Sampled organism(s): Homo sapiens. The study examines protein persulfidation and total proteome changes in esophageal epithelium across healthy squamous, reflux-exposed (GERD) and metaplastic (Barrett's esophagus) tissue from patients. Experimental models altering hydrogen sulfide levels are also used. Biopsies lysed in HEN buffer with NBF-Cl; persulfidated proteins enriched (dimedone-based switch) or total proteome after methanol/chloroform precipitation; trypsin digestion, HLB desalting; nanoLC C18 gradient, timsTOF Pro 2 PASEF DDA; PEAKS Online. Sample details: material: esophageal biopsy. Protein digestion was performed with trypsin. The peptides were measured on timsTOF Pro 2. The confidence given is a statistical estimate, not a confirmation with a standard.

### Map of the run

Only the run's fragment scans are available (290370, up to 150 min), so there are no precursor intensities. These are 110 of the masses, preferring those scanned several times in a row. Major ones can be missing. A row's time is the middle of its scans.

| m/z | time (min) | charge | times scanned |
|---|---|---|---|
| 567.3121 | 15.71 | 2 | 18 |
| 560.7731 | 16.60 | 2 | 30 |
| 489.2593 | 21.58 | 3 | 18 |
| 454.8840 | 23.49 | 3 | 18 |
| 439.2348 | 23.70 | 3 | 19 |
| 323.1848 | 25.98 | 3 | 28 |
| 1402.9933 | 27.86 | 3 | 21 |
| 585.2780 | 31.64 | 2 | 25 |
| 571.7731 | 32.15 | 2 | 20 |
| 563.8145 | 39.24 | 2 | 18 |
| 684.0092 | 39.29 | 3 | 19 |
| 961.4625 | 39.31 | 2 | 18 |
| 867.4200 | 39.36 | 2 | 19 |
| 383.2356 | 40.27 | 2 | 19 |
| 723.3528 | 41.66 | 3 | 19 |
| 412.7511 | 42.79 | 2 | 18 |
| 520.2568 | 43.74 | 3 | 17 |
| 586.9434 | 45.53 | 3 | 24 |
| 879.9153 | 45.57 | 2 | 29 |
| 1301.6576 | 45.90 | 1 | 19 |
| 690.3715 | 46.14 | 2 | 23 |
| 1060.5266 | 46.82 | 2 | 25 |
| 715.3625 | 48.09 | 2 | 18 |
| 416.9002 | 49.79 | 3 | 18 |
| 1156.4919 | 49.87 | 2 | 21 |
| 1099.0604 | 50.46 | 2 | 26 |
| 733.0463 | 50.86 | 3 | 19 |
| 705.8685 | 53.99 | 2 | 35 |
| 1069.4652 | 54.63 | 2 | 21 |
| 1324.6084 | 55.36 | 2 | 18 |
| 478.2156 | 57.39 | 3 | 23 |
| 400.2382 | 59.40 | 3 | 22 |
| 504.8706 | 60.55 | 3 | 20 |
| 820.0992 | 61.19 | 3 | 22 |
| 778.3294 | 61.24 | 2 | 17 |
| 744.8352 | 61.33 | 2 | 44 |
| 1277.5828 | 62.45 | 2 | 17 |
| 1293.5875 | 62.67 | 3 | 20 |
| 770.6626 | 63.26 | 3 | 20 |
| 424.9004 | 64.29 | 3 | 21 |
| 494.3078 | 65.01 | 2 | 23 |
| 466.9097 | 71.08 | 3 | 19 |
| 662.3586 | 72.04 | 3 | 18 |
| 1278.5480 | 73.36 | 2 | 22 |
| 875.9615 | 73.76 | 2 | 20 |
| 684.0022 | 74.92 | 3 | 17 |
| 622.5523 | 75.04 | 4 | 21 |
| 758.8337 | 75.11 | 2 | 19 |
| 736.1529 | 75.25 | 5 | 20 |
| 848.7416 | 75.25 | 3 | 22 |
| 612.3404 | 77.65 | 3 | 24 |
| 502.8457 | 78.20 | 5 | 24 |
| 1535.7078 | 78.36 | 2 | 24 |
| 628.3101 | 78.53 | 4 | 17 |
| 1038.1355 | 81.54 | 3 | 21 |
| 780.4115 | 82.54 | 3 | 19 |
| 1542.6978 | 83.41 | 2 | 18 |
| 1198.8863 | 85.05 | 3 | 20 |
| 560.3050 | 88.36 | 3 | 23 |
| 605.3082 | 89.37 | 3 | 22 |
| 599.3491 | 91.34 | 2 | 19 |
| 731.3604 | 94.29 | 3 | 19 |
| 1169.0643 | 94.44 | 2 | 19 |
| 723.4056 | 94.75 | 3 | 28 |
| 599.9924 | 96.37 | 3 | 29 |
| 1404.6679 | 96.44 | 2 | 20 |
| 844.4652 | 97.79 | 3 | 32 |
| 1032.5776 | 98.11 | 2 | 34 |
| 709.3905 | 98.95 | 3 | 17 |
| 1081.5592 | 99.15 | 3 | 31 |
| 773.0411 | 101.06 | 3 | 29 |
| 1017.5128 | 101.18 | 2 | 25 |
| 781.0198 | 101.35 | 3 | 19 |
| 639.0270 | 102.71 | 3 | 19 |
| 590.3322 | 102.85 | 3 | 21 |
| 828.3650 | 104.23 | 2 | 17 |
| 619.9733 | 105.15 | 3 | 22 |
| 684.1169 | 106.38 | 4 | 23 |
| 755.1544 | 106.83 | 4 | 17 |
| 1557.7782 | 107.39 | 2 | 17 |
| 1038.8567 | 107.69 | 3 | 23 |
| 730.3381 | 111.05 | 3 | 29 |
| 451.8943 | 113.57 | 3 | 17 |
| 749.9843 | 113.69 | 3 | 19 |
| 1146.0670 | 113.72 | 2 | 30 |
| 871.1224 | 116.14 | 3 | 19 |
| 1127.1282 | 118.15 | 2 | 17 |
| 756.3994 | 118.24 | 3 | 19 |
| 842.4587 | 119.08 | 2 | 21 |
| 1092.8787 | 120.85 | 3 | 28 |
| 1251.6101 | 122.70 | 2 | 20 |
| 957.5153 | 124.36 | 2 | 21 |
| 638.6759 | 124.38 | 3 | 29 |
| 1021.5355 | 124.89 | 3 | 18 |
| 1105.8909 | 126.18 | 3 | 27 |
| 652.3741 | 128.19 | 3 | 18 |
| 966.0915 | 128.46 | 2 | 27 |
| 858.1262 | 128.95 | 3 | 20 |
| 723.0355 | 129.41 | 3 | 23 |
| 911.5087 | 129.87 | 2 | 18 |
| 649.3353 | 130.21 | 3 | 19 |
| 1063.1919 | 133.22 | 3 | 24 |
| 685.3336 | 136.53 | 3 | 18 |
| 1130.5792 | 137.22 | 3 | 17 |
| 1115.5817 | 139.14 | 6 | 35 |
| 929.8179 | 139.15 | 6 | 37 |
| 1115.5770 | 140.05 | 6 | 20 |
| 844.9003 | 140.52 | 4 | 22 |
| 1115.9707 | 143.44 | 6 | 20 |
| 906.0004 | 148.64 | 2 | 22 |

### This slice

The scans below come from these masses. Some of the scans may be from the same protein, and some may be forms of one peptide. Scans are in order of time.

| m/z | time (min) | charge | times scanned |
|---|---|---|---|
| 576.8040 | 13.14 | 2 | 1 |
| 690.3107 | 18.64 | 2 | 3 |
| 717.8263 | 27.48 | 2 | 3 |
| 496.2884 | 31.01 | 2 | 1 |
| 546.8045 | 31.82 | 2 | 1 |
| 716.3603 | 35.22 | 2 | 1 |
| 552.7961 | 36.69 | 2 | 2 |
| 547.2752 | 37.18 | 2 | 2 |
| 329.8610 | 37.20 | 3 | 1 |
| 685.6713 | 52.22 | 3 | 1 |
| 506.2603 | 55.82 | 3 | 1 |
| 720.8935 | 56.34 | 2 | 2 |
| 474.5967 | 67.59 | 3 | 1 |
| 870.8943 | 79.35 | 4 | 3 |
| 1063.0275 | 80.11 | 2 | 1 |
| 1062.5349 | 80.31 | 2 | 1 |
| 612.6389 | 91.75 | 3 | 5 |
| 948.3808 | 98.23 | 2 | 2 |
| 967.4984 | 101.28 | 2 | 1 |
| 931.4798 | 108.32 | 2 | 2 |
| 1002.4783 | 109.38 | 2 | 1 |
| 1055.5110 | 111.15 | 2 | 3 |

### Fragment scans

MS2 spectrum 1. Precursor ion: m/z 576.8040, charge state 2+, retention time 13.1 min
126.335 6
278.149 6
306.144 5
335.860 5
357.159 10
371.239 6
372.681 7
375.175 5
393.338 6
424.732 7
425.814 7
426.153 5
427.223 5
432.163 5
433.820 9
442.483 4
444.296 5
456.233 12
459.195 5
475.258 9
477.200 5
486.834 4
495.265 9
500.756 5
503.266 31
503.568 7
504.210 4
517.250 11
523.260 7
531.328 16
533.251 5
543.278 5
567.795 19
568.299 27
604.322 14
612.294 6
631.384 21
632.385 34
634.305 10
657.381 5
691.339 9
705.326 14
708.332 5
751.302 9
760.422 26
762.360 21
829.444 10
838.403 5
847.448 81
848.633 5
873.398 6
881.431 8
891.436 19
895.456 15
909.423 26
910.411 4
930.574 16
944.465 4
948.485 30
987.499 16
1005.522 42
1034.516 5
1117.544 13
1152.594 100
Explained peaks:
- y6+, 631.38
- y7+ +E, 760.42
- y8+ +S, 847.45
- y9+ +T, 948.49
- y10+ +G, 1005.52
- y10++, 503.27
- b3+ +FGT, 306.14
- b8+, 838.40
- b9+ +A, 909.42
- y8-H2O+, 829.44
- y10-H2O+, 987.50
- b5-H2O+, 504.21
- b9-H2O+, 891.44
- a3+, 278.15
- a9+, 881.43
- prec-H2O++, 567.80
- prec+, 1152.59
Suggested sequence: FGTSETSKAPK, 0.90
Source protein: E3 SUMO-protein ligase RanBP2 (RANBP2, P49792)

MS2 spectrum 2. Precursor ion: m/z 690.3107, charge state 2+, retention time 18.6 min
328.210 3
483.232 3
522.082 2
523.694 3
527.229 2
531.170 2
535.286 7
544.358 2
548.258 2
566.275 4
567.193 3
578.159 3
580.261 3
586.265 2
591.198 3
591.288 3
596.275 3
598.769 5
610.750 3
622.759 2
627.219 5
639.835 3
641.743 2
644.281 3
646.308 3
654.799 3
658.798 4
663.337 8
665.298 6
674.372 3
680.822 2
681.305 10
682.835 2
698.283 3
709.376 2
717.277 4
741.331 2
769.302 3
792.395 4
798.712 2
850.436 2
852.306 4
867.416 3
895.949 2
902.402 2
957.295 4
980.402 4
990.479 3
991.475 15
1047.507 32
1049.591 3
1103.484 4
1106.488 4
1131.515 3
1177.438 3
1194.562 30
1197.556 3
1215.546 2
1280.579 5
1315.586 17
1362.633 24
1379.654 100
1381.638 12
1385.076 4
Explained peaks:
- y5+, 535.29
- y6+ +Q, 663.34
- y7+ +E, 792.40
- y9+ +PT, 990.48
- y10+ +G, 1047.51
- y11+ +M(ox), 1194.56
- b7+, 717.28
- y6-NH3+, 646.31
- prec-H2O++, 681.31
Suggested sequence: GQM(ox)GPTEQGPYAK, 0.99
Source protein: Chloride channel CLIC-like protein 1 (CLCC1, Q96S66)

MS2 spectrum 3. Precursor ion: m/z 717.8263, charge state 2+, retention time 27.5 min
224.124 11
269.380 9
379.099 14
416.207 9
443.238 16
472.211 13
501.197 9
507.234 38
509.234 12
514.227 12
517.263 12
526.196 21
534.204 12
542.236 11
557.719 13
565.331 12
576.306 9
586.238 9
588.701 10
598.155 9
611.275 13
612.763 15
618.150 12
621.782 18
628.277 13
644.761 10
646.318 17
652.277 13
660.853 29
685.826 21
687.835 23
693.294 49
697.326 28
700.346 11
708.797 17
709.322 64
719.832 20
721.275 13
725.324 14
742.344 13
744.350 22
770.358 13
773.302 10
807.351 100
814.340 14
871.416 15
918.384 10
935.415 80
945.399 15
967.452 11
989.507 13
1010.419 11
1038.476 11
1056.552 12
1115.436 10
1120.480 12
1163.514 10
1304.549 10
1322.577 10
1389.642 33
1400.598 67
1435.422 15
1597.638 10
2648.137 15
Explained peaks:
- y4+, 507.23
- y6+ +NW, 807.35
- y7+ +Q, 935.42
- y9+ +NA, 1120.48
- b7+, 742.34
- y7-CH4SO+, 871.42
- y7-NH3+, 918.38
- y11-NH3+, 1304.55
- y11-H2O++, 652.28
- b6-NH3+, 611.28
- b7-NH3+, 725.32
- b9-H2O+, 967.45
- b10-NH3+, 1115.44
- prec-CH4SO++, 685.83
- prec-NH3++, 709.32
Suggested sequence: LSNNAQNWGM(ox)QR, 0.90
Source protein: Bifunctional 3'-phosphoadenosine 5'-phosphosulfate synthase 1 (PAPSS1, O43252)

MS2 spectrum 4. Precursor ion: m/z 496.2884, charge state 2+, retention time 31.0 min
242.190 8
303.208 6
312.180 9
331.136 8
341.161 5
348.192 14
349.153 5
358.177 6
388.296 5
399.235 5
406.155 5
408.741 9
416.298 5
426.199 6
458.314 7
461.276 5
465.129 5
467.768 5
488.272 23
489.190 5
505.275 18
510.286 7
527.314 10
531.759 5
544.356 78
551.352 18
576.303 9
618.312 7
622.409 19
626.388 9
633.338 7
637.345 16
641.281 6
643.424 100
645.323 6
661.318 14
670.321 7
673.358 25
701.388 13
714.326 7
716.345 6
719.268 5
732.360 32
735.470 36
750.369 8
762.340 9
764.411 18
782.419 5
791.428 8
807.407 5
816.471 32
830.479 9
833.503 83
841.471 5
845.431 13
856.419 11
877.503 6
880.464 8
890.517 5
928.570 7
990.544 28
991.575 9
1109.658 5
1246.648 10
Explained peaks:
- y2+ +KR, 303.21
- y3+ +L, 416.30
- y4+ +Q, 544.36
- y5+ +V, 643.42
- y6+ +W(kyn), 833.50
- y7++ +T, 467.77
- b3+ +GTW(kyn), 349.15
- y5-NH3+, 626.39
- y6-NH3+, 816.47
- y6-NH3++, 408.74
- b3-H2O+, 331.14
Suggested sequence: GTW(kyn)VQLKR, 0.90
Source protein: Large ribosomal subunit protein eL21 (RPL21, P46778)

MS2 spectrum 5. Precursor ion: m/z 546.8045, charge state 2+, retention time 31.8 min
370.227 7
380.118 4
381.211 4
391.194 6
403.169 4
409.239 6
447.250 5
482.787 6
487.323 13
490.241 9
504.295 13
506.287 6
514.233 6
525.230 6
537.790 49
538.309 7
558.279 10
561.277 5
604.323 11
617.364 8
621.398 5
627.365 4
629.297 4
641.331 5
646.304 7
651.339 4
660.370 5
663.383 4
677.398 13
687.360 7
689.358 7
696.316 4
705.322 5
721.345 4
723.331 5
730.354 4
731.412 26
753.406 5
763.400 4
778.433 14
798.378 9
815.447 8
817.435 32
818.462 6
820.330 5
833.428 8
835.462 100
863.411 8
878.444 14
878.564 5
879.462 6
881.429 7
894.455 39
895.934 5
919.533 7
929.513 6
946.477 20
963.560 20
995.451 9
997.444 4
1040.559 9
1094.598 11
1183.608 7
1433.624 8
Explained peaks:
- y4+, 487.32
- y5+ +W(kyn), 677.40
- y6+ +T, 778.43
- y7+ +G, 835.46
- y8+ +K, 963.56
- b7+, 833.43
- y5-NH3+, 660.37
- y6-NH3++, 381.21
- y7-H2O++, 409.24
- int(TW(kyn)V), 391.19
Suggested sequence: EKGTW(kyn)VQLK, 0.90
Source protein: Large ribosomal subunit protein eL21 (RPL21, P46778)

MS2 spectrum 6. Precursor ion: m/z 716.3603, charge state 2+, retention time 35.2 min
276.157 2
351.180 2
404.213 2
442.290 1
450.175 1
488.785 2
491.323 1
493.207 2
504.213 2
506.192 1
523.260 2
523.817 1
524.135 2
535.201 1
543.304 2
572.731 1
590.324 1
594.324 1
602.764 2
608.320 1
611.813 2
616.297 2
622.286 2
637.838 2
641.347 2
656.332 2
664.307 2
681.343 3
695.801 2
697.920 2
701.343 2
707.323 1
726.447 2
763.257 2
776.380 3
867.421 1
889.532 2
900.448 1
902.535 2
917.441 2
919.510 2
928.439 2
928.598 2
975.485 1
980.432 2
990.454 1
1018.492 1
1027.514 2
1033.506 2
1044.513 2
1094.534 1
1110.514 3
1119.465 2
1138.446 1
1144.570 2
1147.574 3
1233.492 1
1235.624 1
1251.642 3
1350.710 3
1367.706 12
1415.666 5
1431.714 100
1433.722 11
Explained peaks:
- y2+ +EK, 276.16
- y3+ +Q, 404.21
- y7+, 776.38
- y9+ +GM(ox), 980.43
- b6+, 656.33
- prec+, 1431.71
Suggested sequence: (pyro)-QVLKGM(ox)SDVAQEK, 0.90
Source protein: Protein flightless-1 homolog (FLII, Q13045)

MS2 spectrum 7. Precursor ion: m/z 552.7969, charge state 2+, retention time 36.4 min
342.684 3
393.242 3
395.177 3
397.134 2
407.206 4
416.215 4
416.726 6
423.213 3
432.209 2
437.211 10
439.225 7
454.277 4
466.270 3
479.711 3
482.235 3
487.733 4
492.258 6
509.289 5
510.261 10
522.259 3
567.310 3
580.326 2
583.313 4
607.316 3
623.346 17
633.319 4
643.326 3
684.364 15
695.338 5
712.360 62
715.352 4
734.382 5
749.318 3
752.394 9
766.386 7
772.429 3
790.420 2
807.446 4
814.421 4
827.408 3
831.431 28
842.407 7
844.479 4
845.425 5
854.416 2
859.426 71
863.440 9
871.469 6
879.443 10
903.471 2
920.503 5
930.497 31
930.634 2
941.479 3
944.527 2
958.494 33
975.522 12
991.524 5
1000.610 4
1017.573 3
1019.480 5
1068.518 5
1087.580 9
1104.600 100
Explained peaks:
- y3+ +FVK, 393.24
- y6+ +REE, 807.45
- y7+ +L, 920.50
- y8+ +P, 1017.57
- y8++, 509.29
- b4+, 454.28
- b5+ +E, 583.31
- b6+ +E, 712.36
- b7+ +F, 859.43
- b8+ +V, 958.49
- y5-H2O+, 633.32
- y6-NH3+, 790.42
- b6-NH3+, 695.34
- b7-NH3+, 842.41
- b8-NH3+, 941.48
- a6+, 684.36
- a7+, 831.43
- a8+, 930.50
- prec+, 1104.60
Suggested sequence: SPLREEFVK, 0.90
Source protein: Transmembrane protease serine 11E (TMPRSS11E, Q9UL52)

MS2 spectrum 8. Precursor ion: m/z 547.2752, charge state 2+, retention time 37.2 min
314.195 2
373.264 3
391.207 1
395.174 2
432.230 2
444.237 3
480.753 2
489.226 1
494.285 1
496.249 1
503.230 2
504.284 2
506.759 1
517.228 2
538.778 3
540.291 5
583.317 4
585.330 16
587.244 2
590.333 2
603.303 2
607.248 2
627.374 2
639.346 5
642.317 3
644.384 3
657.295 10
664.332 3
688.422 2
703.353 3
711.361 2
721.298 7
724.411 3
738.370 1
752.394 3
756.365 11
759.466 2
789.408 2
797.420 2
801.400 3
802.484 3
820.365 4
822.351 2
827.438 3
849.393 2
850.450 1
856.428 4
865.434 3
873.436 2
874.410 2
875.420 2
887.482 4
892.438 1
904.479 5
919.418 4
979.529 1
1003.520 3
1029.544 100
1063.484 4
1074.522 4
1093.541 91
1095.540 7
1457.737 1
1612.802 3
Explained peaks:
- y5+, 585.33
- b5+, 721.30
- b6+ +V, 820.37
- b7+ +V, 919.42
- y6-NH3+, 724.41
- y7-NH3+, 887.48
- y7-NH3++, 444.24
- b5-CH4SO+, 657.30
- b6-CH4SO+, 756.37
- prec+, 1093.54
Suggested sequence: (ac)-M(ox)YRPDVVR, 0.90
Source protein: Transmembrane protease serine 11E (TMPRSS11E, Q9UL52)

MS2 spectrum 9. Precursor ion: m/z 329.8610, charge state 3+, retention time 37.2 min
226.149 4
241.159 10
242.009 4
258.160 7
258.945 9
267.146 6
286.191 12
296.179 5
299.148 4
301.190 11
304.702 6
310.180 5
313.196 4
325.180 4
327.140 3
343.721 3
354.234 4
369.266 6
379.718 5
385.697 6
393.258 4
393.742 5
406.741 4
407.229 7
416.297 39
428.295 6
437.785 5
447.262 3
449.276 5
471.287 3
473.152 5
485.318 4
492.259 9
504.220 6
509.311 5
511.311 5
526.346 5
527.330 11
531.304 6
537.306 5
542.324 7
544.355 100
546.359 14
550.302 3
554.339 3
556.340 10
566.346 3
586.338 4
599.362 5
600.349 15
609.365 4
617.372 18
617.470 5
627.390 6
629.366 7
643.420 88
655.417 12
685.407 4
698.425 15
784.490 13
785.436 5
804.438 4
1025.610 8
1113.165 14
Compared with scan 4, the neutral mass is about 4.00 Da lighter. The peaks in common include that scan's y3+, y4+ and y5+.
Explained peaks:
- y3+ +LKR, 416.30
- y4+ +Q, 544.36
- y5+ +V, 643.42
- b7++, 407.23
- y2-NH3+, 286.19
- y4-H2O+, 526.35
- y4-NH3+, 527.33
- y6-NH3++, 406.74
- b3-H2O+, 327.14
Suggested sequence: GTWVQLKR, 0.95
Source protein: Large ribosomal subunit protein eL21 (RPL21, P46778)

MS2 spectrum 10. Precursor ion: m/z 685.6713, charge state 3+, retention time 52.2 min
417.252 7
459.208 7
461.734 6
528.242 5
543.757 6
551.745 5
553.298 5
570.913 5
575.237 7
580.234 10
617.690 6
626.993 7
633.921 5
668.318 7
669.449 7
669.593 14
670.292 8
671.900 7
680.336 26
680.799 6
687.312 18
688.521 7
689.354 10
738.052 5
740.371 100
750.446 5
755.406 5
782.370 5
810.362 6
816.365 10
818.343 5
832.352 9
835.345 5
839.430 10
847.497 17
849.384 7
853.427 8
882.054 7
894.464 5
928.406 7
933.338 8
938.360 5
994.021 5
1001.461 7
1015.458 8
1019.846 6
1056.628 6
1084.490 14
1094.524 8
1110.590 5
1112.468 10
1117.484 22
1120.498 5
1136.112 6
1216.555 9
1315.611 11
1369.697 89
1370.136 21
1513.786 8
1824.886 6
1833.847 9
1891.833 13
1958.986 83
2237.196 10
Explained peaks:
- y8+, 740.37
- y9+ +V, 839.43
- b8+, 816.37
- b11+ +VSD, 1117.48
- b12+ +V, 1216.56
- b13+ +V, 1315.61
Suggested sequence: DRPGGSM(ox)VVSDVVPGGPAEGR, 0.60; or something else, 0.40
Source protein: Tight junction protein ZO-3 (TJP3, O95049), if the peptide is right

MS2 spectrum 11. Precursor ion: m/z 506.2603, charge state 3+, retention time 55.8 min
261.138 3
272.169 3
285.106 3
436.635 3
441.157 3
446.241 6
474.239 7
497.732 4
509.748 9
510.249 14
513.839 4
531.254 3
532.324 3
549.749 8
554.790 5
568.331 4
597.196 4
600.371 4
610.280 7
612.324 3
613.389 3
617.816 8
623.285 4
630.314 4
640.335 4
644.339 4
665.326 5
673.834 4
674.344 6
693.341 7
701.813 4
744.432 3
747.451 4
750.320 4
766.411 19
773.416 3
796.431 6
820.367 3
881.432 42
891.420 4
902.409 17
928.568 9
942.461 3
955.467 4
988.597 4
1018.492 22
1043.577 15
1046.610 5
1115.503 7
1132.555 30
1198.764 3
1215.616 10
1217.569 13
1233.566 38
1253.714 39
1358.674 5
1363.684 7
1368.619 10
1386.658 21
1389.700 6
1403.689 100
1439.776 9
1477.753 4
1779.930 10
Explained peaks:
- y6+, 766.41
- y7+ +D, 881.43
- y8+ +H, 1018.49
- y8++, 509.75
- y10+ +TN, 1233.57
- y11++ +I, 673.83
- y12+ +G, 1403.69
- y9-NH3+, 1115.50
- y11-NH3++, 665.33
- y12-NH3+, 1386.66
- y12-H2O++, 693.34
Suggested sequence: IGITNHDEYSLVR, 0.99
Source protein: Talin-1 (TLN1, Q9Y490)

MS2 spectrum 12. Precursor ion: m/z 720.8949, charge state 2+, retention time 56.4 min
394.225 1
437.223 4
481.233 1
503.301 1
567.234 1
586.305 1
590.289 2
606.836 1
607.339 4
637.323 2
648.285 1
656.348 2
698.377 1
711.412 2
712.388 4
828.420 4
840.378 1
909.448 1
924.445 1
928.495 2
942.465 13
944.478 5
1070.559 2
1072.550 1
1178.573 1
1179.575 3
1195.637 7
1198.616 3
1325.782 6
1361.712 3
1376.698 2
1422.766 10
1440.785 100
Explained peaks: no ion series assigned
Suggested sequence: unknown

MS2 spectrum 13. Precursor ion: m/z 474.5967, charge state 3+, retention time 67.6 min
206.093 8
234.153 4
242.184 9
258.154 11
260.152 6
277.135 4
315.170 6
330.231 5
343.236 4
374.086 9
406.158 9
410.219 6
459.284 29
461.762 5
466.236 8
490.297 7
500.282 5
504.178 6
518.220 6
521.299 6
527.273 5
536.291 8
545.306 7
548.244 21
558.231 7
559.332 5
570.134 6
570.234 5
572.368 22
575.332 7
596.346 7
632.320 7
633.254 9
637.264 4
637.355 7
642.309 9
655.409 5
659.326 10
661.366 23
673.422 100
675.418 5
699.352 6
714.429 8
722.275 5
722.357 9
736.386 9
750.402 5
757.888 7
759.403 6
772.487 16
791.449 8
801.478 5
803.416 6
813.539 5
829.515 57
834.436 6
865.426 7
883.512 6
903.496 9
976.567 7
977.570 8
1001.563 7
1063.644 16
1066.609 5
Explained peaks:
- y4+, 459.28
- y5+ +I, 572.37
- y6+ +T, 673.42
- y7+ +V, 772.49
- y8+ +G, 829.52
- y9+ +F, 976.57
- y6-H2O+, 655.41
- y9+ isotope, 977.57
Suggested sequence: WTASFGVTIKPSK, 0.99
Source protein: Transmembrane protease serine 11E (TMPRSS11E, Q9UL52)

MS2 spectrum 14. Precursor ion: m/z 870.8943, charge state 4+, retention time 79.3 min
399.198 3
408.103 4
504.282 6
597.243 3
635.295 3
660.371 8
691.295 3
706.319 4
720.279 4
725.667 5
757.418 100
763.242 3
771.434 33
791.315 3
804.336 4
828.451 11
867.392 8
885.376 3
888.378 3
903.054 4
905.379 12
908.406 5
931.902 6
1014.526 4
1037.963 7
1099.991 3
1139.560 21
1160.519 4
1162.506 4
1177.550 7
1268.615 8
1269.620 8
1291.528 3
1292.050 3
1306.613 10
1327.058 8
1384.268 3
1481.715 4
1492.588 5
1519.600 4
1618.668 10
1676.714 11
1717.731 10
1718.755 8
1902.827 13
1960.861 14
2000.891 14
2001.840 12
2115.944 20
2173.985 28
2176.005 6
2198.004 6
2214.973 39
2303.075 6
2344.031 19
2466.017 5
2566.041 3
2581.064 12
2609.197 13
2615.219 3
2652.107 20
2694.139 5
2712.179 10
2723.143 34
Explained peaks:
- y4+, 504.28
- y6+ +GV, 660.37
- y7+ +P, 757.42
- y8+ +A, 828.45
- y10+ +DA, 1014.53
- b22++, 1291.53
- b23++ +A, 1327.06
- int(GQVN), 399.20
Suggested sequence: NHEEEMKEFSNQLAGQVNVEMDAAPGVDLTR and a sodium ion in place of a proton (+21.982 Da), position not fixed by the fragments, 0.40; or something else, 0.60

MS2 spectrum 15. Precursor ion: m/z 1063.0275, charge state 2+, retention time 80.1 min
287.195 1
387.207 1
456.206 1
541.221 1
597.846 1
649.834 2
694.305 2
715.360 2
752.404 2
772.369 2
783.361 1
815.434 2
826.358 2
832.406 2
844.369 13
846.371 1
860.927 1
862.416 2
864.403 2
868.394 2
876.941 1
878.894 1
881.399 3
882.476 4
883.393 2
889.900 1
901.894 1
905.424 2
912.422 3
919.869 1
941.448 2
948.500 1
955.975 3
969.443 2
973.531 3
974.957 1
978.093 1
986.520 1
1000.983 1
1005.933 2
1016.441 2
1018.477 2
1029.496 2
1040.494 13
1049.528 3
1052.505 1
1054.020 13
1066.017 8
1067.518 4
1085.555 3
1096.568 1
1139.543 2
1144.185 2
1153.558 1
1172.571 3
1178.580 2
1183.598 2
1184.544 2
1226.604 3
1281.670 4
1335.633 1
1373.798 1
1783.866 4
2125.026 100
Explained peaks: no ion series assigned
Suggested sequence: no peptide assigned

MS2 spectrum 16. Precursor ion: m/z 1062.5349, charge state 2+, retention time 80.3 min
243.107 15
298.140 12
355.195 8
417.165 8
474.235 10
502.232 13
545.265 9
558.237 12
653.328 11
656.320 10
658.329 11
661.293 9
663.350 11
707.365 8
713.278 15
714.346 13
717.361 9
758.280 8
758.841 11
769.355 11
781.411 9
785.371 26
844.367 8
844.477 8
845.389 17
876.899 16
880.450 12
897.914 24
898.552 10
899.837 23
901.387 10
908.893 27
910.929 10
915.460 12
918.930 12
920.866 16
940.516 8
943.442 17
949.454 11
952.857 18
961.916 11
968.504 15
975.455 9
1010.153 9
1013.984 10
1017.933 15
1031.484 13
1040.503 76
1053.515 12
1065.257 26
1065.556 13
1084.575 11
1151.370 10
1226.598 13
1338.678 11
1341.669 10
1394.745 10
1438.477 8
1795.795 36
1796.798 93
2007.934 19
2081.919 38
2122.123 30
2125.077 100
Explained peaks:
- y4+, 474.24
- y5+ +A, 545.27
- y8+ +PSD, 844.37
- y9+ +V, 943.44
- y10+ +P, 1040.50
- y12+ +SV, 1226.60
- b8+, 785.37
- b11+ +ISV, 1084.58
- b3-NH3+, 298.14
- b9-H2O+, 880.45
- prec-H2O++, 1053.52
Suggested sequence: QSVANGVEISVPVPSDADSPR, 0.90
Source protein: AP-1 complex subunit mu-2 (AP1M2, Q9Y6Q5)

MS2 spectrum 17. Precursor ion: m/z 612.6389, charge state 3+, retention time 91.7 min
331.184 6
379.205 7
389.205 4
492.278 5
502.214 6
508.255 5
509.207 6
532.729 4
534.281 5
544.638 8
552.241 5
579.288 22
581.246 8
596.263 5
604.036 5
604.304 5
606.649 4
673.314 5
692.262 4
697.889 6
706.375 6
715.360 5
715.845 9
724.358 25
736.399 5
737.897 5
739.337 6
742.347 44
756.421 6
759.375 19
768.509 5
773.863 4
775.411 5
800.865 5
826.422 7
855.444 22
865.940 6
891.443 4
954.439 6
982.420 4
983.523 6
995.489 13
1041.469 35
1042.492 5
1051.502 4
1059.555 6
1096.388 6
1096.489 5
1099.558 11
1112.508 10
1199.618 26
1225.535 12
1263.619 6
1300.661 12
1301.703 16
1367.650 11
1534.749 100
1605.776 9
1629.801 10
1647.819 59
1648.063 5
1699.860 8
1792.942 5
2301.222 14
Explained peaks:
- y3+ +FGR, 379.21
- y4+ +E, 508.26
- y5+ +A, 579.29
- y6+ +Y, 742.35
- y7+ +L, 855.44
- y8+ +K, 983.52
- y8++, 492.28
- y10+ +TD, 1199.62
- y11+ +T, 1300.66
- y12++ +F, 724.36
- y13+ +S, 1534.75
- y14+ +L, 1647.82
- b4+, 389.21
- y12-H2O++, 715.36
- y12-NH3++, 715.85
- y13-NH3++, 759.38
- y14-H2O+, 1629.80
- y15-H2O++, 865.94
- prec-H2O+++, 606.65
Suggested sequence: STLSFTTDKLYAEFGR, 0.99
Source protein: Transmembrane protease serine 11E (TMPRSS11E, Q9UL52)

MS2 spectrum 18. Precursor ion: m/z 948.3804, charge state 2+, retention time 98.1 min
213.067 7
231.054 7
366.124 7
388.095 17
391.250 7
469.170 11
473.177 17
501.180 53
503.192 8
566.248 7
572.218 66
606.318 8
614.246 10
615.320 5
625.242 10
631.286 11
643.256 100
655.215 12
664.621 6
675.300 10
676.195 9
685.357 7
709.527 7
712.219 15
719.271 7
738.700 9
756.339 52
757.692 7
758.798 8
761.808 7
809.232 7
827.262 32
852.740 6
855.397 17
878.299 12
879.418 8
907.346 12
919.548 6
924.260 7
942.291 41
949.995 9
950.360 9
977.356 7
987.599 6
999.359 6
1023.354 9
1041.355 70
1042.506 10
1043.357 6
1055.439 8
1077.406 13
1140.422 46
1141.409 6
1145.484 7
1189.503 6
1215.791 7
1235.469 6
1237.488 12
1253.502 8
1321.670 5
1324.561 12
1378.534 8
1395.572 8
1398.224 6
Explained peaks:
- y6+, 756.34
- b9+, 1041.36
- b10+ +V, 1140.42
- b12+ +TH, 1378.53
- b9-CH4SO+, 977.36
- b9-H2O+, 1023.35
Suggested sequence: TSEDNM(ox)TDMVTHMPDR, 0.35; or TSEDNMTDM(ox)VTHMPDR, 0.20; or something else, 0.45
Same sequence; the site is what is uncertain.
Source protein: Rho GTPase-activating protein 23 (ARHGAP23, Q9P227), if the peptide is right

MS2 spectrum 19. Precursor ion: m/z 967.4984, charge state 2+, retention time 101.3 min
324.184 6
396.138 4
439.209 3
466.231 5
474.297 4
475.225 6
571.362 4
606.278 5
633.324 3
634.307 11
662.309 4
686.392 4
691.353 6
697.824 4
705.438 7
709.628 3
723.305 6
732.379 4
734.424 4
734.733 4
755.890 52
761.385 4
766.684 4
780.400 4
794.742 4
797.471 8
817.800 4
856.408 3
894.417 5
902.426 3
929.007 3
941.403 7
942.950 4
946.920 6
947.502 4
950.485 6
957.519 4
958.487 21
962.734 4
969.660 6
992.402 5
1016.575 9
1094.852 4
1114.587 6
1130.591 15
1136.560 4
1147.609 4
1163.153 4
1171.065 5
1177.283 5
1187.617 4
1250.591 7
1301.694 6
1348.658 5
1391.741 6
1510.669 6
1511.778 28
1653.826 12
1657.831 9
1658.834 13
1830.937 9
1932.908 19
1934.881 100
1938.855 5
Explained peaks:
- y4+, 474.30
- y5+ +P, 571.36
- y6+ +Y, 734.42
- y10+, 1130.59
- y11+ +G, 1187.62
- y13++ +YL, 732.38
- b5+, 634.31
- prec-H2O++, 958.49
Suggested sequence: EVLEYLGNPANYPVSIR, 0.90
Source protein: Trafficking protein particle complex subunit 4 (TRAPPC4, Q9Y296)

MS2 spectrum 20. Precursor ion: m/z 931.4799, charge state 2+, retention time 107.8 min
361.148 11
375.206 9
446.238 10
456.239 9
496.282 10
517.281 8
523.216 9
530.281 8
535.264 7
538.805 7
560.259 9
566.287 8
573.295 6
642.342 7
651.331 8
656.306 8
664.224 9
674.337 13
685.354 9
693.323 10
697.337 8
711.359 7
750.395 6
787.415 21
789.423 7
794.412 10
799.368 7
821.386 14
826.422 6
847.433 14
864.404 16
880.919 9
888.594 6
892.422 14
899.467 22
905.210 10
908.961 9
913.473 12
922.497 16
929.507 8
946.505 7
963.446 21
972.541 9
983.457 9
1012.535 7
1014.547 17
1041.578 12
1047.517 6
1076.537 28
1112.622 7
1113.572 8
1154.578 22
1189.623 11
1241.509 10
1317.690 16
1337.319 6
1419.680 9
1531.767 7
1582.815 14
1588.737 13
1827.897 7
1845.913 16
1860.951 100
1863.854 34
Explained peaks:
- y5+, 693.32
- y6+ +Q, 821.39
- y7+ +A, 892.42
- y8+ +A, 963.45
- y9+ +I, 1076.54
- y10+ +I, 1189.62
- y11+ +Q, 1317.69
- b4+, 361.15
- b11+, 1041.58
- y9-CH4SO+, 1012.54
- b7-NH3+, 656.31
Suggested sequence: M(ox)VGGIAQIIAAQEEM(ox)LR, 0.99
Source protein: Talin-1 (TLN1, Q9Y490)

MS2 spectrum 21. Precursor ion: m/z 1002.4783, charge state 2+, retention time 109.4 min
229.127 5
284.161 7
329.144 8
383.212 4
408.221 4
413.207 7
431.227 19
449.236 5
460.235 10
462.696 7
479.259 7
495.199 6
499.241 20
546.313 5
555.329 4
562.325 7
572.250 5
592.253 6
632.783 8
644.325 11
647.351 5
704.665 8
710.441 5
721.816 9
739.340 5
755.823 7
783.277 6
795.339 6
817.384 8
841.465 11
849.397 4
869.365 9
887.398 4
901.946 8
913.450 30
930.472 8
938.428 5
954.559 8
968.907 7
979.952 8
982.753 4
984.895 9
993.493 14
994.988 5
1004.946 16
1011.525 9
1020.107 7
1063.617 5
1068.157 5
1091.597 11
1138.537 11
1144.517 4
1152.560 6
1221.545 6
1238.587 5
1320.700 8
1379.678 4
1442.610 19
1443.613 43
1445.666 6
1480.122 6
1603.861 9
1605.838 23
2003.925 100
Explained peaks:
- y4+, 572.25
- y12+, 1442.61
- y12++, 721.82
- b4+, 449.24
- b5+ +I, 562.33
- b3-H2O+, 284.16
- b4-H2O+, 431.23
Suggested sequence: TISFIPPDGDFELM(ox)SYR, 0.60; or something else, 0.40
Source protein: AP-1 complex subunit mu-2 (AP1M2, Q9Y6Q5), if the peptide is right

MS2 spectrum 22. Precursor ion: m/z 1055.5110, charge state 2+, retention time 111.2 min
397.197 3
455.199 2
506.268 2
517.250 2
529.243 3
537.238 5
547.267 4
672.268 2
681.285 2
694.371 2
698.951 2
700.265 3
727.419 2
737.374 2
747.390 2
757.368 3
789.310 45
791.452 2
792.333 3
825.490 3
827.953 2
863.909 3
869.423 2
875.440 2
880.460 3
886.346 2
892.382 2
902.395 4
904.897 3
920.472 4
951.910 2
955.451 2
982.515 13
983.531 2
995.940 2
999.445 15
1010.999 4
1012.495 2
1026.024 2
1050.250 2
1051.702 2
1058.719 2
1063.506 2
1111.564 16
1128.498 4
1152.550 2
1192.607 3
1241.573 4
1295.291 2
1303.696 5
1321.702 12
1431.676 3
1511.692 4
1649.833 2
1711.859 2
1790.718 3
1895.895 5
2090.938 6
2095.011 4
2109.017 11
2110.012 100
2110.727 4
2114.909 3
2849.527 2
Explained peaks:
- y6+, 789.31
- y7+ +I, 902.40
- y8+ +P, 999.45
- y9+ +E, 1128.50
- y10+ +L, 1241.57
- b8+, 869.42
- b9+ +L, 982.52
- b10+ +E, 1111.56
- b12+ +PI, 1321.70
- b17++, 1011.00
- b12-H2O+, 1303.70
- prec+, 2110.01
- int(P(ox)YEFM(ox)), 700.27
Suggested sequence: TNGKEPELLEPIP(ox)YEFM(ox)A, 0.35; or something else, 0.65
Source protein: Large ribosomal subunit protein eL21 (RPL21, P46778), if the peptide is right

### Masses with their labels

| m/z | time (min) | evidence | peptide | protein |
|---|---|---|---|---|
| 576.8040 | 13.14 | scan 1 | FGTSETSKAPK | RANBP2 |
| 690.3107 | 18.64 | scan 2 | GQM(ox)GPTEQGPYAK | CLCC1 |
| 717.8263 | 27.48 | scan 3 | LSNNAQNWGM(ox)QR | PAPSS1 |
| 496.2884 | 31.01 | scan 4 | GTW(kyn)VQLKR | RPL21 |
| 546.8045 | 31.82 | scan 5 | EKGTW(kyn)VQLK | RPL21 |
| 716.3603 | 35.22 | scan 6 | (pyro)-QVLKGM(ox)SDVAQEK | FLII |
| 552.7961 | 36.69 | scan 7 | SPLREEFVK | TMPRSS11E |
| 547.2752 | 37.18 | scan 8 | (ac)-M(ox)YRPDVVR | TMPRSS11E |
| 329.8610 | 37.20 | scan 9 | GTWVQLKR | RPL21 |
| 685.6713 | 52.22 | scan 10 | DRPGGSM(ox)VVSDVVPGGPAEGR (uncertain) | TJP3, if the peptide is right |
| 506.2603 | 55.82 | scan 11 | IGITNHDEYSLVR | TLN1 |
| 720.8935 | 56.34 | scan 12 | unassigned | - |
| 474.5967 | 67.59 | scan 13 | WTASFGVTIKPSK | TMPRSS11E |
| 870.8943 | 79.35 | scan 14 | NHEEEMKEFSNQLAGQVNVEMDAAPGVDLTR, carrying a sodium ion in place of a proton (+21.982 Da) at an undetermined site (only a guess) | - |
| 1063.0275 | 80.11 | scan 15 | unassigned | - |
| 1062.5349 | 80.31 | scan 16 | QSVANGVEISVPVPSDADSPR | AP1M2 |
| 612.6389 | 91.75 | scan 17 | STLSFTTDKLYAEFGR | TMPRSS11E |
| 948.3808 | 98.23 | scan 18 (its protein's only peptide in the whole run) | TSEDNM(ox)TDMVTHMPDR (only a guess) | ARHGAP23, if the peptide is right (rests on one peptide) |
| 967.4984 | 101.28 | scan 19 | EVLEYLGNPANYPVSIR | TRAPPC4 |
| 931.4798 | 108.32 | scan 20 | M(ox)VGGIAQIIAAQEEM(ox)LR | TLN1 |
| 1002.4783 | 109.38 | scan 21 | TISFIPPDGDFELM(ox)SYR (uncertain) | AP1M2, if the peptide is right |
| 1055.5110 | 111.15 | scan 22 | TNGKEPELLEPIP(ox)YEFM(ox)A (only a guess) | RPL21, if the peptide is right |

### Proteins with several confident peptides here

- Scans 4, 5 and 9: 2 peptides of Large ribosomal subunit protein eL21 (RPL21, P46778). These scans cover residues 121-130 of its 160 residues. Scan 22 may belong here too.
- Scans 7, 8, 13 and 17: 4 peptides of Transmembrane protease serine 11E (TMPRSS11E, Q9UL52). These scans cover residues 2-9, 55-70, 94-102 and 243-255 of its 423 residues.
- Scans 11 and 20: 2 peptides of Talin-1 (TLN1, Q9Y490). These scans cover residues 119-131 and 2494-2510 of its 2541 residues.